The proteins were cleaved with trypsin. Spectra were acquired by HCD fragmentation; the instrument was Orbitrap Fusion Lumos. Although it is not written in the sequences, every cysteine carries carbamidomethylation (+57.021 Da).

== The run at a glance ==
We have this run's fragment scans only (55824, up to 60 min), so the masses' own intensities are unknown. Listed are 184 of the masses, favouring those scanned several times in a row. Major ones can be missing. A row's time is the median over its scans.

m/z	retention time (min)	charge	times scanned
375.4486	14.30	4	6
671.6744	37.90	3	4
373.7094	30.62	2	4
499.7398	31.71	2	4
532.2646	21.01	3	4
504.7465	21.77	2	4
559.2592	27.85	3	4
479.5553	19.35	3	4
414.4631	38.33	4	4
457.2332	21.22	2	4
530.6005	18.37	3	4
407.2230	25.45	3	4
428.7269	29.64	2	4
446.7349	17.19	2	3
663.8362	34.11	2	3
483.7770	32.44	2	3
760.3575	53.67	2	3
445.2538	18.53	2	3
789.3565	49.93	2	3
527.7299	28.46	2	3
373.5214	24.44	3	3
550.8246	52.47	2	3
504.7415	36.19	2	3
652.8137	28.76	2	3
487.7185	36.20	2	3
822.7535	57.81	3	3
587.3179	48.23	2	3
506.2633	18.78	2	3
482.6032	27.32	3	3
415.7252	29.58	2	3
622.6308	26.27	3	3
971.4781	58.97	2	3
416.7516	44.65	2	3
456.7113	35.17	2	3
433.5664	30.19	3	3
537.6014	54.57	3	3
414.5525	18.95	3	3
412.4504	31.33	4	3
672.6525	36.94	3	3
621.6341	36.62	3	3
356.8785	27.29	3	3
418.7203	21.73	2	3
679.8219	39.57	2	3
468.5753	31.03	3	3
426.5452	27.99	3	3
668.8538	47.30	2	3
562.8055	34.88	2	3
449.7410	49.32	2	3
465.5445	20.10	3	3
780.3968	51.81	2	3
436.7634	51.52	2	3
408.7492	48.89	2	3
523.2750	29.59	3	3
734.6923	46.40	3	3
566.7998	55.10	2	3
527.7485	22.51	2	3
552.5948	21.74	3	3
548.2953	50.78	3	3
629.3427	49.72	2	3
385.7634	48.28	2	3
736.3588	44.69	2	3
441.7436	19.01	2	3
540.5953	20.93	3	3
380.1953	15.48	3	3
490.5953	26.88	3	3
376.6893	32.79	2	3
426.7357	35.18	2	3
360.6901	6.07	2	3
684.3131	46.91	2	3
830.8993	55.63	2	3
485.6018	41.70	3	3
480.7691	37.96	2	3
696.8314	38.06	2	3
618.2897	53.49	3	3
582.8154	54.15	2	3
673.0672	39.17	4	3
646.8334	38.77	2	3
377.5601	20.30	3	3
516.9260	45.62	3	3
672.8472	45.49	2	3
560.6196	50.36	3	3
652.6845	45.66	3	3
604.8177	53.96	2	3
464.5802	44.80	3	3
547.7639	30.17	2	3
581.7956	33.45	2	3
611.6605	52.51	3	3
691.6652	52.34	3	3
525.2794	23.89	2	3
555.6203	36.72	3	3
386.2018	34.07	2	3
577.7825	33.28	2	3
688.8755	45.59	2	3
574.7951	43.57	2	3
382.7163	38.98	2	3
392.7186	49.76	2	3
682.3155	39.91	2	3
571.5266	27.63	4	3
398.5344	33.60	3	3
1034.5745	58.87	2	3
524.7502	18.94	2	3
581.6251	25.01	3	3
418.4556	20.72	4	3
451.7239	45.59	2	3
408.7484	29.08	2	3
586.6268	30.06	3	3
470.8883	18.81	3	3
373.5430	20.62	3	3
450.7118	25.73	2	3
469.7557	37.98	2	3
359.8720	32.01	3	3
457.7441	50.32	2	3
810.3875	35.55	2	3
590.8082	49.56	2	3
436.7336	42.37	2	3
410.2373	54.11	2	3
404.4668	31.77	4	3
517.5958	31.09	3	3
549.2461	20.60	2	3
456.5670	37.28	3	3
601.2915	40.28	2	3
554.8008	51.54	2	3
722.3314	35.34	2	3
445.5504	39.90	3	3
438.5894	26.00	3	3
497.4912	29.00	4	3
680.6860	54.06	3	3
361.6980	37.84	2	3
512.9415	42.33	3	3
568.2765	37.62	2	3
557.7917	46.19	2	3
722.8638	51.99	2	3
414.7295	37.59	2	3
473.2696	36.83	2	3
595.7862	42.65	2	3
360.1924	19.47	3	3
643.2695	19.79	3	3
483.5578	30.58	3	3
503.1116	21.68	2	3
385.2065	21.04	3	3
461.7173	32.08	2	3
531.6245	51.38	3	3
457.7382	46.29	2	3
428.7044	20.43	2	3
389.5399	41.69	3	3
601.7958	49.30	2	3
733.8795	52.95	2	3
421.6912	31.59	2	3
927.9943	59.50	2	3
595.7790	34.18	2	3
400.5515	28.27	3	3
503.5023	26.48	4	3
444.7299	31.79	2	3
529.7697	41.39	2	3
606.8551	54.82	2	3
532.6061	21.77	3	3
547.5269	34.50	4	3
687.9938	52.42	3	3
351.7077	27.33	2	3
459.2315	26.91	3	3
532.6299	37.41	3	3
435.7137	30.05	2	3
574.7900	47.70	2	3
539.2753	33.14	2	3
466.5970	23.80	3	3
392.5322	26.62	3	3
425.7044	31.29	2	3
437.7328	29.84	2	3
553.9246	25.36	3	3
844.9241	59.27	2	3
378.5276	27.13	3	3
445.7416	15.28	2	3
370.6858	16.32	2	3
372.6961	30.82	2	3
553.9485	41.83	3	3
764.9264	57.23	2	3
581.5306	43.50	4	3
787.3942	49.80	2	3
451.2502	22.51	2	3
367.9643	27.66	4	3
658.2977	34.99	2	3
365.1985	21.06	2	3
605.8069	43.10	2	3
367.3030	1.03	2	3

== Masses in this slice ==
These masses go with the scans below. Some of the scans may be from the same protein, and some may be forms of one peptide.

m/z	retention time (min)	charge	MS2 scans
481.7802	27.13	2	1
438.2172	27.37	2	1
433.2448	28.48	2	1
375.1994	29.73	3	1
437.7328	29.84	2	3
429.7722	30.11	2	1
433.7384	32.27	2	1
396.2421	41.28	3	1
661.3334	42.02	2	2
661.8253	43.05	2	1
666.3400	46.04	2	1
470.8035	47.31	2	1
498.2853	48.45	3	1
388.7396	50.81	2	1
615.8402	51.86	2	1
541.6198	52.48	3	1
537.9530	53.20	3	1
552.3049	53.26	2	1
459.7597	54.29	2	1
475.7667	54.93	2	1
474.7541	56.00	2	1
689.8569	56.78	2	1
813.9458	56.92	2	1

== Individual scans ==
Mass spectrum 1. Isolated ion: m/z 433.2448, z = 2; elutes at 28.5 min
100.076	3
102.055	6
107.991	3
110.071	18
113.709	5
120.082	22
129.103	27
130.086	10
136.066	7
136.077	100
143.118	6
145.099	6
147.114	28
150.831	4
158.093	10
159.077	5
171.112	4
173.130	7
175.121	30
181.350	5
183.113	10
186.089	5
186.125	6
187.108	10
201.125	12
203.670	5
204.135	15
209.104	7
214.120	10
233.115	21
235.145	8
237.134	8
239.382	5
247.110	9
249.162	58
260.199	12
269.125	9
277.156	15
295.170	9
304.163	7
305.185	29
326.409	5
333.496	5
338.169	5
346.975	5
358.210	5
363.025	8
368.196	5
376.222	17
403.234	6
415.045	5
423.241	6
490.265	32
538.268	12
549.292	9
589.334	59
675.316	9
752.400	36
Hits:
* LYVNATGK (almost certain, 99%)
Fragment annotation:
  147.114 y1
  204.135 y2
  305.185 y3
  589.334 y6
  295.170 y6++
  752.400 y7
  277.156 b2
  376.222 b3
  490.265 b4
  129.103 y1-H2O
  130.086 y1-NH3
  186.125 y2-H2O
  187.108 y2-NH3
  368.196 y7-NH3++
  358.210 b3-H2O
  249.162 a2
  158.093 internal NA-CO
  159.077 internal TG
  186.089 internal NA
  214.120 internal VN
  136.077 immonium Y

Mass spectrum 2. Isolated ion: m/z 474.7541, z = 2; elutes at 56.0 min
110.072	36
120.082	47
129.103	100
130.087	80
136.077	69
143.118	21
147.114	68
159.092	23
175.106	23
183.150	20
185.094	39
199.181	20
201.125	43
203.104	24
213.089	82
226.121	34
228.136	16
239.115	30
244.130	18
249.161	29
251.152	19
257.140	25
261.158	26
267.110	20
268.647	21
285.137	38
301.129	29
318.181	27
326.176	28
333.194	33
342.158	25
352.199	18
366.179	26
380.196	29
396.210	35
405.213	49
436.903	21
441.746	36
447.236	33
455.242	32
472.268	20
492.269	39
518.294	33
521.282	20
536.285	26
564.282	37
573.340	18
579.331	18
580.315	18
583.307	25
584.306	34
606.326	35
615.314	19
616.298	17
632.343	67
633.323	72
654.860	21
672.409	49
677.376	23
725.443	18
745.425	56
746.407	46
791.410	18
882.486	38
Hits:
* TTIWNWK (almost certain, 99%)
Fragment annotation:
  147.114 y1
  333.194 y2
  447.236 y3
  633.323 y4
  746.407 y5
  203.104 b2
  129.103 y1-H2O
  130.087 y1-NH3
  616.298 y4-NH3
  185.094 b2-H2O
  175.106 a2
  159.092 immonium W

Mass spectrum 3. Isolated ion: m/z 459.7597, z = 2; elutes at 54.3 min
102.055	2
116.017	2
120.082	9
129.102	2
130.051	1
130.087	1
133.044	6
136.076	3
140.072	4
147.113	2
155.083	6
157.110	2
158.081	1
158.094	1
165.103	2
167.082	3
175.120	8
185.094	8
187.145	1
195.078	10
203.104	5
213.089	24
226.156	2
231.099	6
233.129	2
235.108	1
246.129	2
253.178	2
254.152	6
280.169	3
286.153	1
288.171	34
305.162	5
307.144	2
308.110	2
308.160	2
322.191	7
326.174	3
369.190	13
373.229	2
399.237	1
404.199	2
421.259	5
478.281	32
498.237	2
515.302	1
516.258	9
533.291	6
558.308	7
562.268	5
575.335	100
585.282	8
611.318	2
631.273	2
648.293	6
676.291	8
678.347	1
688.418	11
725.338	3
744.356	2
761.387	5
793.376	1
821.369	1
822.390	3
Hits:
* ETLPGVFR (almost certain, 99%)
Fragment annotation:
  175.120 y1
  322.191 y2
  421.259 y3
  478.281 y4
  575.335 y5
  288.171 y5++
  688.418 y6
  231.099 b2
  157.110 y1-H2O
  158.094 y1-NH3
  305.162 y2-NH3
  558.308 y5-NH3
  213.089 b2-H2O
  326.174 b3-H2O
  102.055 a1
  203.104 a2
  155.083 internal PG
  254.152 internal PGV
  120.082 immonium F

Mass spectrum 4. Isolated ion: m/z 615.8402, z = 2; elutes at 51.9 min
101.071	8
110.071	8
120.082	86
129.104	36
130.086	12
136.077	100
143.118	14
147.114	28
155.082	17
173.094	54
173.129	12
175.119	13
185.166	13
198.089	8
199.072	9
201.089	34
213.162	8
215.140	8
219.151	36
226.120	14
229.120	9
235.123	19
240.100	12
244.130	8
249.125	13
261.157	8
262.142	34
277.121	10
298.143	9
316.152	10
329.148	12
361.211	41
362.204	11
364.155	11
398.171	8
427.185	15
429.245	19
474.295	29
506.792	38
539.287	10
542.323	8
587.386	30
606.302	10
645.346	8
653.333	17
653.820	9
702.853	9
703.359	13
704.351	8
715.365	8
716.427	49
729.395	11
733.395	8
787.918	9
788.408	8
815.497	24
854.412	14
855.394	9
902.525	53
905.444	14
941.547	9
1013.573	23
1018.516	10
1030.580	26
Hits:
* AEQSVELIVDK (almost certain, 99%)
Fragment annotation:
  147.114 y1
  262.142 y2
  361.211 y3
  474.295 y4
  587.386 y5
  716.427 y6
  815.497 y7
  902.525 y8
  1030.580 y9
  201.089 b2
  329.148 b3
  129.104 y1-H2O
  130.086 y1-NH3
  244.130 y2-H2O
  1013.573 y9-NH3
  506.792 y9-H2O++
  398.171 b4-H2O
  173.094 a2
  298.143 internal SVE-H2O
  316.152 internal SVE
  101.071 immonium Q

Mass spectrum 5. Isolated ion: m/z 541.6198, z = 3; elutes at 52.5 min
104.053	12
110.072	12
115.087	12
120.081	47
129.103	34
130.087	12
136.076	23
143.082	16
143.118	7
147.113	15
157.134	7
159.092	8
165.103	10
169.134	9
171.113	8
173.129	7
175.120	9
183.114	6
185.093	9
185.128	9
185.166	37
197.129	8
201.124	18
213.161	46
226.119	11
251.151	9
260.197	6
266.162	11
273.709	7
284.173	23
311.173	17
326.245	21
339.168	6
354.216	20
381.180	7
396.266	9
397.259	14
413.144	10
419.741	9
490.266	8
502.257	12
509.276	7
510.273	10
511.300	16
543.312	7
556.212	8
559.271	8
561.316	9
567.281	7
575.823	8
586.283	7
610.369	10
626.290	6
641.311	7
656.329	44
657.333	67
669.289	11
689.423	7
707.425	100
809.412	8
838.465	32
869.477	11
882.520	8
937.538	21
Hits:
* AANDNSLVMPVNIHK (almost certain, 99%)
Fragment annotation:
  147.113 y1
  284.173 y2
  397.259 y3
  511.300 y4
  610.369 y5
  707.425 y6
  354.216 y6++
  838.465 y7
  419.741 y7++
  937.538 y8
  143.082 b2
  129.103 y1-H2O
  130.087 y1-NH3
  266.162 y2-H2O
  556.212 b6-NH3
  669.289 b7-NH3
  115.087 a2
  311.173 internal PVN
  561.316 internal PVNIH
  104.053 immonium M
  110.072 immonium H

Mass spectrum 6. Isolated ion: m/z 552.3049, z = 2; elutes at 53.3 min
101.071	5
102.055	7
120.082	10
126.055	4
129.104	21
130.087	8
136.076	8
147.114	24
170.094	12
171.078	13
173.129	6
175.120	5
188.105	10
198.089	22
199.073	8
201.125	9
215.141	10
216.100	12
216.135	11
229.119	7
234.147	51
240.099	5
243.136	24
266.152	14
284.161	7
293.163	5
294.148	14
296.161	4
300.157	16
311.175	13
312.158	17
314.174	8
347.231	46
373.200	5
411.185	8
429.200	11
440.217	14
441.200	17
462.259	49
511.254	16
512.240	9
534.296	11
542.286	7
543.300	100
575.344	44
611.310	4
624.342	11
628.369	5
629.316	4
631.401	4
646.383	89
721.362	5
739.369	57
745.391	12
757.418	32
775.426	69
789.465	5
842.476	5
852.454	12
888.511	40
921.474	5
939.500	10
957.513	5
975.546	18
Hits:
* QSLEALDLSK (almost certain, 99%)
Fragment annotation:
  147.114 y1
  234.147 y2
  347.231 y3
  462.259 y4
  575.344 y5
  646.383 y6
  775.426 y7
  888.511 y8
  975.546 y9
  216.100 b2
  129.104 y1-H2O
  130.087 y1-NH3
  216.135 y2-H2O
  628.369 y6-H2O
  757.418 y7-H2O
  198.089 b2-H2O
  199.073 b2-NH3
  311.175 b3-H2O
  312.158 b3-NH3
  440.217 b4-H2O
  441.200 b4-NH3
  511.254 b5-H2O
  512.240 b5-NH3
  624.342 b6-H2O
  739.369 b7-H2O
  852.454 b8-H2O
  101.071 a1
  188.105 a2
  543.300 precursor-H2O++
  173.129 internal SL-CO
  201.125 internal SL
  215.141 internal LE-CO
  229.119 internal LD
  243.136 internal LE
  296.161 internal LEA-H2O
  300.157 internal ALD
  314.174 internal LEA
  429.200 internal EALD
  102.055 immonium E

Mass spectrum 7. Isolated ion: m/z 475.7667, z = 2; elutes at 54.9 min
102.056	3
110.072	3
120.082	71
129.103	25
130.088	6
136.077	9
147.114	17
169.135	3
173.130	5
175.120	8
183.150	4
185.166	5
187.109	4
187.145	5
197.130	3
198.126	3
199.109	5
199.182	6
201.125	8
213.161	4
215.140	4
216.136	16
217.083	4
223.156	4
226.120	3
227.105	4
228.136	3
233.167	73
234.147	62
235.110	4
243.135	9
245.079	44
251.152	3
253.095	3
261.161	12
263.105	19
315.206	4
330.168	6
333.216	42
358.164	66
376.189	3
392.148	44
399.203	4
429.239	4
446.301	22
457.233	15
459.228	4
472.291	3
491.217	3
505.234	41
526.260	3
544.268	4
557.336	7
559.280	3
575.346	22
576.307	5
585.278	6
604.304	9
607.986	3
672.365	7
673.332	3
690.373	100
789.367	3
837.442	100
Hits:
* IFDELVSK (almost certain, 99%)
Fragment annotation:
  147.114 y1
  234.147 y2
  333.216 y3
  446.301 y4
  575.346 y5
  690.373 y6
  837.442 y7
  261.161 b2
  376.189 b3
  505.234 b4
  129.103 y1-H2O
  130.088 y1-NH3
  216.136 y2-H2O
  315.206 y3-H2O
  215.140 y4-NH3++
  557.336 y5-H2O
  672.365 y6-H2O
  233.167 a2
  185.166 internal LV-CO
  187.109 internal VS
  213.161 internal LV
  217.083 internal DE-CO
  235.110 internal FD-CO
  243.135 internal EL
  245.079 internal DE
  263.105 internal FD
  358.164 internal DEL
  392.148 internal FDE
  429.239 internal ELVS
  457.233 internal DELV
  102.056 immonium E
  120.082 immonium F

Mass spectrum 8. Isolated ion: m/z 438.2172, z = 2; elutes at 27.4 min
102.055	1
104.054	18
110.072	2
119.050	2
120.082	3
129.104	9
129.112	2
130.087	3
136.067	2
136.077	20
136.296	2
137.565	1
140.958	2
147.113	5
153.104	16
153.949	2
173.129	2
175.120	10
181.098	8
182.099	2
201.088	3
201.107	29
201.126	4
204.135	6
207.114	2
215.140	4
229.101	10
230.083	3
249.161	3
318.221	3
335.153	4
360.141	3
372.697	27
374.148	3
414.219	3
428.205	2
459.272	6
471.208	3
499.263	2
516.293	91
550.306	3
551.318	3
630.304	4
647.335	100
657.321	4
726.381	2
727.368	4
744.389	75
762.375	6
Hits:
* MPMGGQVR (almost certain, 98%)
Fragment annotation:
  175.120 y1
  459.272 y4
  516.293 y5
  647.335 y6
  744.389 y7
  372.697 y7++
  229.101 b2
  360.141 b3
  499.263 y5-NH3
  630.304 y6-NH3
  727.368 y7-NH3
  201.107 a2
  471.208 internal PMGGQ
  104.054 immonium M

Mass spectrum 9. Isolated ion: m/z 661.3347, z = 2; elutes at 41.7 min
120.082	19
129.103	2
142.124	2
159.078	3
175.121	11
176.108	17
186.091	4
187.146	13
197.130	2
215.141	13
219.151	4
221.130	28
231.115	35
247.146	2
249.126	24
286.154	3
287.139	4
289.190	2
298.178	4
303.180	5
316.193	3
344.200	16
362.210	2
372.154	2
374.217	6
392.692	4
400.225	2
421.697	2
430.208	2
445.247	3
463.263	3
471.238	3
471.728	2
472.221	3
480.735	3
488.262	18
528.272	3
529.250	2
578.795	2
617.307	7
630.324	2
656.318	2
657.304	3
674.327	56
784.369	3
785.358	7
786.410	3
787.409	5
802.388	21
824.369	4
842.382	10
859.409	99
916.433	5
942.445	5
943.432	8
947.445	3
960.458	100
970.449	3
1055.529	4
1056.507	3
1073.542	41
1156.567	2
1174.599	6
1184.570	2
Hits:
* FTLTGQGENAQR (almost certain, 99%)
Fragment annotation:
  175.121 y1
  303.180 y2
  374.217 y3
  488.262 y4
  617.307 y5
  674.327 y6
  802.388 y7
  859.409 y8
  430.208 y8++
  960.458 y9
  480.735 y9++
  1073.542 y10
  1174.599 y11
  249.126 b2
  362.210 b3
  463.263 b4
  286.154 y2-NH3
  471.238 y4-NH3
  656.318 y6-H2O
  657.304 y6-NH3
  784.369 y7-H2O
  785.358 y7-NH3
  392.692 y7-H2O++
  842.382 y8-NH3
  421.697 y8-NH3++
  942.445 y9-H2O
  943.432 y9-NH3
  471.728 y9-H2O++
  472.221 y9-NH3++
  1055.529 y10-H2O
  1056.507 y10-NH3
  528.272 y10-H2O++
  578.795 y11-H2O++
  231.115 b2-H2O
  344.200 b3-H2O
  445.247 b4-H2O
  630.324 b6-H2O
  221.130 a2
  159.078 internal TG
  187.146 internal TL-CO
  197.130 internal TL-H2O
  215.141 internal TL
  287.139 internal TGQ
  372.154 internal GQGE
  400.225 internal LTGQ
  120.082 immonium F

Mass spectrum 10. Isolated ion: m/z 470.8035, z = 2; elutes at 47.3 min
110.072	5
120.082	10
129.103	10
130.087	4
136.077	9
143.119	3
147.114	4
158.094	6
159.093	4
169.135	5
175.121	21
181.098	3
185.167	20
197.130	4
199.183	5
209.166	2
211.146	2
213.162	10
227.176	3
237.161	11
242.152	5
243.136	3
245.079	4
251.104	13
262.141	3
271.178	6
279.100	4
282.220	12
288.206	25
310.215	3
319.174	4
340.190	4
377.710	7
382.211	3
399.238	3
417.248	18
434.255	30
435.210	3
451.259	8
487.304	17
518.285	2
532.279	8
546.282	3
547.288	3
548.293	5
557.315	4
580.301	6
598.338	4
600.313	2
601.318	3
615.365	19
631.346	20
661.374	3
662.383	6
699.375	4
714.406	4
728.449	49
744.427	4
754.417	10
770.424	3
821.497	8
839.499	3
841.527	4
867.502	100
Hits:
* VILQAQIR (almost certain, 99%)
Fragment annotation:
  175.121 y1
  288.206 y2
  487.304 y4
  615.365 y5
  728.449 y6
  841.527 y7
  213.162 b2
  158.094 y1-NH3
  271.178 y2-NH3
  399.238 y3-NH3
  598.338 y5-NH3
  185.167 a2

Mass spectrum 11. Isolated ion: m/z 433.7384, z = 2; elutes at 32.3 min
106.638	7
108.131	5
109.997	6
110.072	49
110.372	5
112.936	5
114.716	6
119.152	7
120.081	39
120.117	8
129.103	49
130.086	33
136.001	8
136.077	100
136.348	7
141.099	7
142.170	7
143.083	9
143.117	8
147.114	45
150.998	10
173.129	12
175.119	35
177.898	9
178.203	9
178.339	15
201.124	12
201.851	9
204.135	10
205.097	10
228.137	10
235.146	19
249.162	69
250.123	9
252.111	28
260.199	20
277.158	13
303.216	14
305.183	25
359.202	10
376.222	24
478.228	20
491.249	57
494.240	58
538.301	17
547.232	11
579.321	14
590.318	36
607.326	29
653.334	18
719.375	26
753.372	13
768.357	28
Compared with scan 1, the neutral mass is about 0.99 Da heavier. The peaks in common include scan 1's b2, b3, y1, y2 and y3. Shifted by that mass: scan 1's b4 to 491.249, y6 to 590.318, y7 to 753.372.
Hits:
* LYVN[Deamidated]ATGK (almost certain, 99%)
Fragment annotation:
  147.114 y1
  204.135 y2
  305.183 y3
  590.318 y6
  753.372 y7
  277.158 b2
  376.222 b3
  491.249 b4
  129.103 y1-H2O
  130.086 y1-NH3
  249.162 a2
  136.077 immonium Y

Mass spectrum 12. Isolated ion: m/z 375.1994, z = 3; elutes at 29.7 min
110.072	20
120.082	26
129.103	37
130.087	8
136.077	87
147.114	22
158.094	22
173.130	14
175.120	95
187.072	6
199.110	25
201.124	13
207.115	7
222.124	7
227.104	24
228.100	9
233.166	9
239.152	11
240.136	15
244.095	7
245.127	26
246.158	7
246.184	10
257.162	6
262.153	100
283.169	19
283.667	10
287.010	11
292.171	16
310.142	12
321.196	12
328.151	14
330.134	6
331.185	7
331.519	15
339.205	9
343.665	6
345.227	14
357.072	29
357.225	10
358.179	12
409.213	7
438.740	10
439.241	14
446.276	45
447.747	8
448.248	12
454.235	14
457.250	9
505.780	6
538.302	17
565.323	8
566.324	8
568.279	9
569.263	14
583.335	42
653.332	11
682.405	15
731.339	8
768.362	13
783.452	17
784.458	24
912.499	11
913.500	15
Hits:
* QKVDDYISR (almost certain, 98%)
Fragment annotation:
  175.120 y1
  262.153 y2
  538.302 y4
  653.332 y5
  768.362 y6
  257.162 b2
  158.094 y1-NH3
  245.127 y2-NH3
  357.225 y3-H2O
  239.152 b2-H2O
  240.136 b2-NH3
  120.082 b2-H2O++
  339.205 b3-NH3
  454.235 b4-NH3
  568.279 b5-H2O
  569.263 b5-NH3
  731.339 b6-H2O
  173.130 internal IS-CO
  201.124 internal IS
  330.134 internal VDD
  136.077 immonium Y

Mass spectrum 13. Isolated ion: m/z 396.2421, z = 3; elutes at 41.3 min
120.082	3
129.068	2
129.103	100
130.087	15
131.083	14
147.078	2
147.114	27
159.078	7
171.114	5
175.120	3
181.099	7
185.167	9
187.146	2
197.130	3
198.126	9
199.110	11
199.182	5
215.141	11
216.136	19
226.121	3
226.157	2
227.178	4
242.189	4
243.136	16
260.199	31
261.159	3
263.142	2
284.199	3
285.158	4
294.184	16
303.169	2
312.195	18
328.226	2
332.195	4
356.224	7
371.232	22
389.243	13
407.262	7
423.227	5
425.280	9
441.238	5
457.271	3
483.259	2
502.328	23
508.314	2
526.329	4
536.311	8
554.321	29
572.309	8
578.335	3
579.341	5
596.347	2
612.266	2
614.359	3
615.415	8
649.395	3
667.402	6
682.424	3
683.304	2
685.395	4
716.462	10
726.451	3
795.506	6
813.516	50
Hits:
* ASSKPTIIEIK (almost certain, 99%)
Fragment annotation:
  147.114 y1
  260.199 y2
  389.243 y3
  502.328 y4
  615.415 y5
  716.462 y6
  813.516 y7
  407.262 y7++
  159.078 b2
  572.309 b6
  685.395 b7
  129.103 y1-H2O
  130.087 y1-NH3
  242.189 y2-H2O
  371.232 y3-H2O
  795.506 y7-H2O
  131.083 a2
  285.158 internal SSK-H2O
  294.184 internal PTI-H2O
  303.169 internal SSK
  312.195 internal PTI
  328.226 internal TII
  356.224 internal IIE
  425.280 internal PTII
  457.271 internal TIIE
  554.321 internal PTIIE

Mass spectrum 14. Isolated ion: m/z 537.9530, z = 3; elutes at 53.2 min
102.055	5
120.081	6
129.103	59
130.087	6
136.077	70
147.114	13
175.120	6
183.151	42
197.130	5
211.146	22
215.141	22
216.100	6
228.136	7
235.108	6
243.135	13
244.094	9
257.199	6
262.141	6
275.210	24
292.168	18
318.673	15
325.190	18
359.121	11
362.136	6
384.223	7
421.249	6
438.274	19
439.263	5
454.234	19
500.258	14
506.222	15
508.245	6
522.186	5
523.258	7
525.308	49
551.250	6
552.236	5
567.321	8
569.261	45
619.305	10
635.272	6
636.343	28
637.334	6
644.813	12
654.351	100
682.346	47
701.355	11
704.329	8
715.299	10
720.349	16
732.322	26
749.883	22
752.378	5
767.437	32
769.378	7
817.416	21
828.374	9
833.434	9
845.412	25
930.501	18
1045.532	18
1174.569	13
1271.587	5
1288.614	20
Hits:
* LPLNEDYIESYKK (almost certain, 99%)
Fragment annotation:
  147.114 y1
  275.210 y2
  525.308 y4
  654.351 y5
  767.437 y6
  384.223 y6++
  930.501 y7
  1045.532 y8
  1288.614 y10
  644.813 y10++
  701.355 y11++
  749.883 y12++
  500.258 y12+++
  211.146 b2
  438.274 b4
  567.321 b5
  682.346 b6
  845.412 b7
  1174.569 b10
  129.103 y1-H2O
  130.087 y1-NH3
  257.199 y2-H2O
  636.343 y5-H2O
  318.673 y5-H2O++
  1271.587 y10-NH3
  421.249 b4-NH3
  183.151 a2
  817.416 a7
  215.141 internal IE-CO
  216.100 internal NE-CO
  228.136 internal LN
  243.135 internal IE
  244.094 internal NE
  292.168 internal YK
  325.190 internal PLN
  359.121 internal NED
  454.234 internal PLNE
  508.245 internal ESYK
  522.186 internal NEDY
  569.261 internal PLNED
  732.322 internal PLNEDY
  102.055 immonium E
  136.077 immonium Y

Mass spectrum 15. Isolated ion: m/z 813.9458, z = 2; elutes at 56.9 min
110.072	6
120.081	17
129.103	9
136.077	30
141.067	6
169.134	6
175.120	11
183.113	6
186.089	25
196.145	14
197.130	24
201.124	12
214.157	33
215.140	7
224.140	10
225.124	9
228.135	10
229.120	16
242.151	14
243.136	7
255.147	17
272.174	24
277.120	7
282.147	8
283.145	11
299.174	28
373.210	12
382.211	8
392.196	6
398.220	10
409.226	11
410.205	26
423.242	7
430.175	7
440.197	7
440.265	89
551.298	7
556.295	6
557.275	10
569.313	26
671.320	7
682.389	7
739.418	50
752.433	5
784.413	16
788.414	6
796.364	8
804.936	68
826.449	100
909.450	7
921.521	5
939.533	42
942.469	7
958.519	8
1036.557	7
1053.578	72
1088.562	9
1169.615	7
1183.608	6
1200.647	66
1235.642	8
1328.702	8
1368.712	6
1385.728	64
Hits:
* QLGQFNLSGIEPAPR (highly likely, 90%)
Fragment annotation:
  175.120 y1
  272.174 y2
  440.265 y4
  569.313 y5
  682.389 y6
  739.418 y7
  826.449 y8
  939.533 y9
  1053.578 y10
  1200.647 y11
  1328.702 y12
  1385.728 y13
  242.151 b2
  299.174 b3
  255.147 y2-NH3
  423.242 y4-NH3
  551.298 y5-H2O
  921.521 y9-H2O
  1036.557 y10-NH3
  1183.608 y11-NH3
  1368.712 y13-NH3
  224.140 b2-H2O
  225.124 b2-NH3
  282.147 b3-NH3
  409.226 b4-H2O
  410.205 b4-NH3
  556.295 b5-H2O
  557.275 b5-NH3
  671.320 b6-NH3
  784.413 b7-NH3
  1169.615 b11-H2O
  214.157 a2
  804.936 precursor-H2O++
  183.113 internal LS-H2O
  186.089 internal GQ
  201.124 internal LS
  215.140 internal IE-CO
  228.135 internal NL
  243.136 internal IE
  120.081 immonium F

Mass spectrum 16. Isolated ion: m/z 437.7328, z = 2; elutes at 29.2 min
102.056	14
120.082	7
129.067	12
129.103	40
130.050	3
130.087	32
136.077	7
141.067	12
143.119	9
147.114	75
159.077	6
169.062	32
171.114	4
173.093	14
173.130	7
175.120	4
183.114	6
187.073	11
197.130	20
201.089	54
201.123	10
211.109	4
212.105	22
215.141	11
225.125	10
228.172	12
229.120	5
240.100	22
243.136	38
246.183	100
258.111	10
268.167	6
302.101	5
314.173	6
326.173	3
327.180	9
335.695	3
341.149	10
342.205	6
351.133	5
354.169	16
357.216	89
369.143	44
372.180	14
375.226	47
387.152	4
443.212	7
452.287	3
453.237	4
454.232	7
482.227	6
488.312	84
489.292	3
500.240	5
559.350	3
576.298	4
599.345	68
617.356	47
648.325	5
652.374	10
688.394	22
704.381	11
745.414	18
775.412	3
Hits:
* EGAEIEVK (almost certain, 99%)
Fragment annotation:
  147.114 y1
  246.183 y2
  375.226 y3
  488.312 y4
  617.356 y5
  688.394 y6
  745.414 y7
  187.073 b2
  258.111 b3
  387.152 b4
  500.240 b5
  129.103 y1-H2O
  130.087 y1-NH3
  228.172 y2-H2O
  357.216 y3-H2O
  599.345 y5-H2O
  335.695 y6-H2O++
  169.062 b2-H2O
  240.100 b3-H2O
  369.143 b4-H2O
  482.227 b5-H2O
  102.056 a1
  159.077 a2
  129.067 internal GA
  173.093 internal AE-CO
  201.089 internal AE
  211.109 internal EV-H2O
  215.141 internal EI-CO
  225.125 internal EI-H2O
  229.120 internal EV
  243.136 internal EI
  314.173 internal AEI
  342.205 internal IEV
  354.169 internal EIE-H2O
  372.180 internal EIE

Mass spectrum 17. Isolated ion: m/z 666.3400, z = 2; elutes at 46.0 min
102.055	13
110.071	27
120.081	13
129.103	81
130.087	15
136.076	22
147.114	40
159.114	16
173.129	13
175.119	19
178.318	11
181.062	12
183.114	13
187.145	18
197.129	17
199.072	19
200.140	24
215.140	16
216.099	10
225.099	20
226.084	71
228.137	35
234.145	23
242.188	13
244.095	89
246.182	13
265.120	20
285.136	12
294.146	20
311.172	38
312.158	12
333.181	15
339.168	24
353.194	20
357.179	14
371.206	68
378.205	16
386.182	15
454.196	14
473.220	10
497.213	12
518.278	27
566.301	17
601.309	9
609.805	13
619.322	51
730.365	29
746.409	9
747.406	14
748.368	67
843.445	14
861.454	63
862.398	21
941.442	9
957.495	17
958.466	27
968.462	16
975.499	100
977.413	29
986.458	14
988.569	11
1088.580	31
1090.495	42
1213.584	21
Hits:
* ENINLETFHSK (almost certain, 99%)
Fragment annotation:
  147.114 y1
  234.145 y2
  371.206 y3
  518.278 y4
  619.322 y5
  748.368 y6
  861.454 y7
  975.499 y8
  1088.580 y9
  244.095 b2
  357.179 b3
  129.103 y1-H2O
  130.087 y1-NH3
  353.194 y3-H2O
  601.309 y5-H2O
  730.365 y6-H2O
  843.445 y7-H2O
  957.495 y8-H2O
  958.466 y8-NH3
  226.084 b2-H2O
  339.168 b3-H2O
  454.196 b4-NH3
  566.301 b5-H2O
  102.055 a1
  216.099 a2
  200.140 internal NI-CO
  225.099 internal HS
  228.137 internal NI
  285.136 internal FH
  386.182 internal TFH
  473.220 internal TFHS
  110.071 immonium H
  120.081 immonium F

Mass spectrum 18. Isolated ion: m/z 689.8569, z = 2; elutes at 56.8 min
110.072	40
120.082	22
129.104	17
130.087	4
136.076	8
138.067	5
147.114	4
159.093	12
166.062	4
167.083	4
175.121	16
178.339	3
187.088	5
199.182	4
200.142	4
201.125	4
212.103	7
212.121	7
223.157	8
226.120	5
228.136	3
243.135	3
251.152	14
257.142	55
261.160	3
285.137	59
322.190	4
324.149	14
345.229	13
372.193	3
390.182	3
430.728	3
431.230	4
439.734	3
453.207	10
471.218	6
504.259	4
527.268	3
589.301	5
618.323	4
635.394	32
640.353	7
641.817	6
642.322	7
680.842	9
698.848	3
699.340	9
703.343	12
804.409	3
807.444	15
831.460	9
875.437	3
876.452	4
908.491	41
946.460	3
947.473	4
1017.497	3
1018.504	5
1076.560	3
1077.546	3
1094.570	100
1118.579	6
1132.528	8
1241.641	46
Hits:
* HFWTGDSLIFR (almost certain, 99%)
Fragment annotation:
  175.121 y1
  322.190 y2
  635.394 y5
  807.444 y7
  908.491 y8
  1094.570 y9
  1241.641 y10
  285.137 b2
  471.218 b3
  1076.560 y9-H2O
  1077.546 y9-NH3
  453.207 b3-H2O
  257.142 a2
  680.842 precursor-H2O++
  201.125 internal SL
  261.160 internal IF
  110.072 immonium H
  120.082 immonium F
  159.093 immonium W

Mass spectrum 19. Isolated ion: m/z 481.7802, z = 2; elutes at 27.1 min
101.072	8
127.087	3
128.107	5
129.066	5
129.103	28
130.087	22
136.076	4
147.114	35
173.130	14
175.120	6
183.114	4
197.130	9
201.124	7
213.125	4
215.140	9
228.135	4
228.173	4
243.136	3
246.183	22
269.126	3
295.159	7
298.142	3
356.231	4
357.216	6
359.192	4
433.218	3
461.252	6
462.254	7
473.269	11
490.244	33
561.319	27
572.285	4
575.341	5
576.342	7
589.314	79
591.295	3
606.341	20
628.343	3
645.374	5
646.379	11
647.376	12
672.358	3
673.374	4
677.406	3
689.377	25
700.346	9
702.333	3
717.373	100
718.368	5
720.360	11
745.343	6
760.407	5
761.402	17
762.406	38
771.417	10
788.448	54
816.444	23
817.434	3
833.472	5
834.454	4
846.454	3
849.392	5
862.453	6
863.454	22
Hits:
* REFGVQVK (almost certain, 99%)
Fragment annotation:
  147.114 y1
  246.183 y2
  677.406 y6
  433.218 b3
  490.244 b4
  589.314 b5
  295.159 b5++
  717.373 b6
  359.192 b6++
  816.444 b7
  129.103 y1-H2O
  130.087 y1-NH3
  228.173 y2-H2O
  356.231 y3-H2O
  357.216 y3-NH3
  269.126 b2-NH3
  572.285 b5-NH3
  700.346 b6-NH3
  561.319 a5
  689.377 a6
  788.448 a7
  473.269 precursor-NH3++
  228.135 internal VQ
  101.072 immonium Q

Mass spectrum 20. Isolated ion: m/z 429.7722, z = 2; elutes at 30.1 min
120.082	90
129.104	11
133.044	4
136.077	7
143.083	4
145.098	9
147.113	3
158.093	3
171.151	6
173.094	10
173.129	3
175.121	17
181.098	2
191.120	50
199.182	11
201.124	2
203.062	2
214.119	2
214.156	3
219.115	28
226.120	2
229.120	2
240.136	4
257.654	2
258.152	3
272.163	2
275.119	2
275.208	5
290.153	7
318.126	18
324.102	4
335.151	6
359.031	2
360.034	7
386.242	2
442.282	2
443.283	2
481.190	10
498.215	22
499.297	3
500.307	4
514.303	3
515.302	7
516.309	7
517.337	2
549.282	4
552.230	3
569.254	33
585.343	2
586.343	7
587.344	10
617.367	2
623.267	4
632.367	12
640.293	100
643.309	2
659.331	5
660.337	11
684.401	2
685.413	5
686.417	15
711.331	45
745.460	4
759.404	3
Hits:
* LIDLEKK (more likely than not, 75%)
* anything else (less likely, 25%)
Fragment annotation:
  147.113 y1
  275.208 y2
  517.337 y4
  632.367 y5
  745.460 y6
  129.104 y1-H2O
  386.242 y3-H2O
  500.307 y4-NH3
  199.182 a2
Probable co-eluting peptide: FAAAYCR (2+, m/z 429.70): y1 175.121, b2 219.115, b3 290.153, y2 335.151, y3 498.215, y4 569.254, y5 640.293, y6 711.331

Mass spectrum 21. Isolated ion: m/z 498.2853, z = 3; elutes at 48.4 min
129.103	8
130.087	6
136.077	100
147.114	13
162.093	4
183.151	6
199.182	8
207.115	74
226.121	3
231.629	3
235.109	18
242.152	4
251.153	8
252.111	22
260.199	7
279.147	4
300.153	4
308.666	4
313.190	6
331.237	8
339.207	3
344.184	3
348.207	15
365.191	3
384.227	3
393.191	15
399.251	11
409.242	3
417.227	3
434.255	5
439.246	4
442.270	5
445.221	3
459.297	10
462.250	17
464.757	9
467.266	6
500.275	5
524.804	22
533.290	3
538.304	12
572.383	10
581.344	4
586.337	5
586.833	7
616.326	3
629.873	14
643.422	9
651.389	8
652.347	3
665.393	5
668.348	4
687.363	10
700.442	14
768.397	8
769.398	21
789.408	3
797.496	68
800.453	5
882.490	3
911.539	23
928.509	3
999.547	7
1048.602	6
Hits:
* YAPLHNPGALQAIK (almost certain, 99%)
Fragment annotation:
  147.114 y1
  260.199 y2
  331.237 y3
  459.297 y4
  572.383 y5
  643.422 y6
  700.442 y7
  797.496 y8
  399.251 y8++
  911.539 y9
  1048.602 y10
  524.804 y10++
  581.344 y11++
  629.873 y12++
  665.393 y13++
  235.109 b2
  129.103 y1-H2O
  130.087 y1-NH3
  442.270 y4-NH3
  207.115 a2
  226.121 internal PGA
  242.152 internal LQ
  251.153 internal LH
  252.111 internal HN
  313.190 internal ALQ
  339.207 internal PGAL
  348.207 internal PLH
  384.227 internal ALQA
  462.250 internal PLHN
  467.266 internal PGALQ
  538.304 internal PGALQA
  616.326 internal PLHNPG
  136.077 immonium Y

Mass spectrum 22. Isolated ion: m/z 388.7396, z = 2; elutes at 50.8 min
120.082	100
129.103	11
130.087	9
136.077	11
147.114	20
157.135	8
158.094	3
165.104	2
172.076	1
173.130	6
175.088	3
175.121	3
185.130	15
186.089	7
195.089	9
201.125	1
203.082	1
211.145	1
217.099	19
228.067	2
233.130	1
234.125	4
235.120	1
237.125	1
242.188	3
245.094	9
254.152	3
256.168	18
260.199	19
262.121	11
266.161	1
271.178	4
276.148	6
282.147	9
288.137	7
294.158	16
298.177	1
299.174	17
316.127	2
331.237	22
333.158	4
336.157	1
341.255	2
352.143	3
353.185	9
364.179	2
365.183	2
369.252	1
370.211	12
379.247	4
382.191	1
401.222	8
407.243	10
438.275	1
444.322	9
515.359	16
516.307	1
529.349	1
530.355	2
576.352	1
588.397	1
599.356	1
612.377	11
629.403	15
Hits:
* FNALALK (almost certain, 99%)
Fragment annotation:
  147.114 y1
  260.199 y2
  331.237 y3
  444.322 y4
  515.359 y5
  629.403 y6
  262.121 b2
  333.158 b3
  129.103 y1-H2O
  130.087 y1-NH3
  242.188 y2-H2O
  612.377 y6-NH3
  245.094 b2-NH3
  234.125 a2
  157.135 internal AL-CO
  158.094 internal NA-CO
  185.130 internal AL
  186.089 internal NA
  256.168 internal ALA
  299.174 internal NAL
  369.252 internal ALAL
  370.211 internal NALA
  120.082 immonium F

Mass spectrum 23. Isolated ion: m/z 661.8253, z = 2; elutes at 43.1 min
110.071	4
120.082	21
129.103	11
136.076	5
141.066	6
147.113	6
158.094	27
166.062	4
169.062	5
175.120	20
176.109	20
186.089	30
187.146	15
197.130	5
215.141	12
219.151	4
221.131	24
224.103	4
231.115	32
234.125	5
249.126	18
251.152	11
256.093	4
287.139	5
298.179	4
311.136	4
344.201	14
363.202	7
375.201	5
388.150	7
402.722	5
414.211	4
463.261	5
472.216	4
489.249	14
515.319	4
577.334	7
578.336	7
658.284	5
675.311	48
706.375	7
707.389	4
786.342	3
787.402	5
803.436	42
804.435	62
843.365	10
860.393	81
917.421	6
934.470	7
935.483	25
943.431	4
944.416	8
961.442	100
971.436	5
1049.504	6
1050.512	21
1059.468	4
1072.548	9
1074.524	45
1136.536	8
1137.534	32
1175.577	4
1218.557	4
Against scan 9, this peptide measures about 0.98 Da heavier. Recurring here: that scan's b2, b4 and y1. Shifted by that mass: that scan's y3 to 375.201, y4 to 489.249, y6 to 675.311, y8 to 860.393, y9 to 961.442.
Hits:
* FTLTGQGENAQ[Deamidated]R (almost certain, 98%)
Fragment annotation:
  175.120 y1
  375.201 y3
  489.249 y4
  675.311 y6
  860.393 y8
  961.442 y9
  1074.524 y10
  1175.577 y11
  249.126 b2
  463.261 b4
  158.094 y1-NH3
  287.139 y2-NH3
  472.216 y4-NH3
  658.284 y6-NH3
  786.342 y7-NH3
  843.365 y8-NH3
  943.431 y9-H2O
  944.416 y9-NH3
  231.115 b2-H2O
  344.201 b3-H2O
  221.131 a2
  186.089 internal GQ
  187.146 internal TL-CO
  197.130 internal TL-H2O
  215.141 internal TL
  120.082 immonium F

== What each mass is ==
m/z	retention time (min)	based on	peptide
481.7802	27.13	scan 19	REFGVQVK
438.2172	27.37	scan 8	MPMGGQVR
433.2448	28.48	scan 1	LYVNATGK
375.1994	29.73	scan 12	QKVDDYISR
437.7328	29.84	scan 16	EGAEIEVK
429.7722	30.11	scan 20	LIDLEKK (uncertain)
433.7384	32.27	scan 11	LYVN[Deamidated]ATGK
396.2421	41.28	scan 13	ASSKPTIIEIK
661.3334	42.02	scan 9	FTLTGQGENAQR
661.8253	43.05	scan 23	FTLTGQGENAQ[Deamidated]R
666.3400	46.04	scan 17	ENINLETFHSK
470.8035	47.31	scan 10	VILQAQIR
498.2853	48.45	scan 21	YAPLHNPGALQAIK
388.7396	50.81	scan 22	FNALALK
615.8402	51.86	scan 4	AEQSVELIVDK
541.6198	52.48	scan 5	AANDNSLVMPVNIHK
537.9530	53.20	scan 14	LPLNEDYIESYKK
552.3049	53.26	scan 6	QSLEALDLSK
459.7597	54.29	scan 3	ETLPGVFR
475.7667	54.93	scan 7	IFDELVSK
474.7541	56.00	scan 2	TTIWNWK
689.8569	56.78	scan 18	HFWTGDSLIFR
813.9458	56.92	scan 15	QLGQFNLSGIEPAPR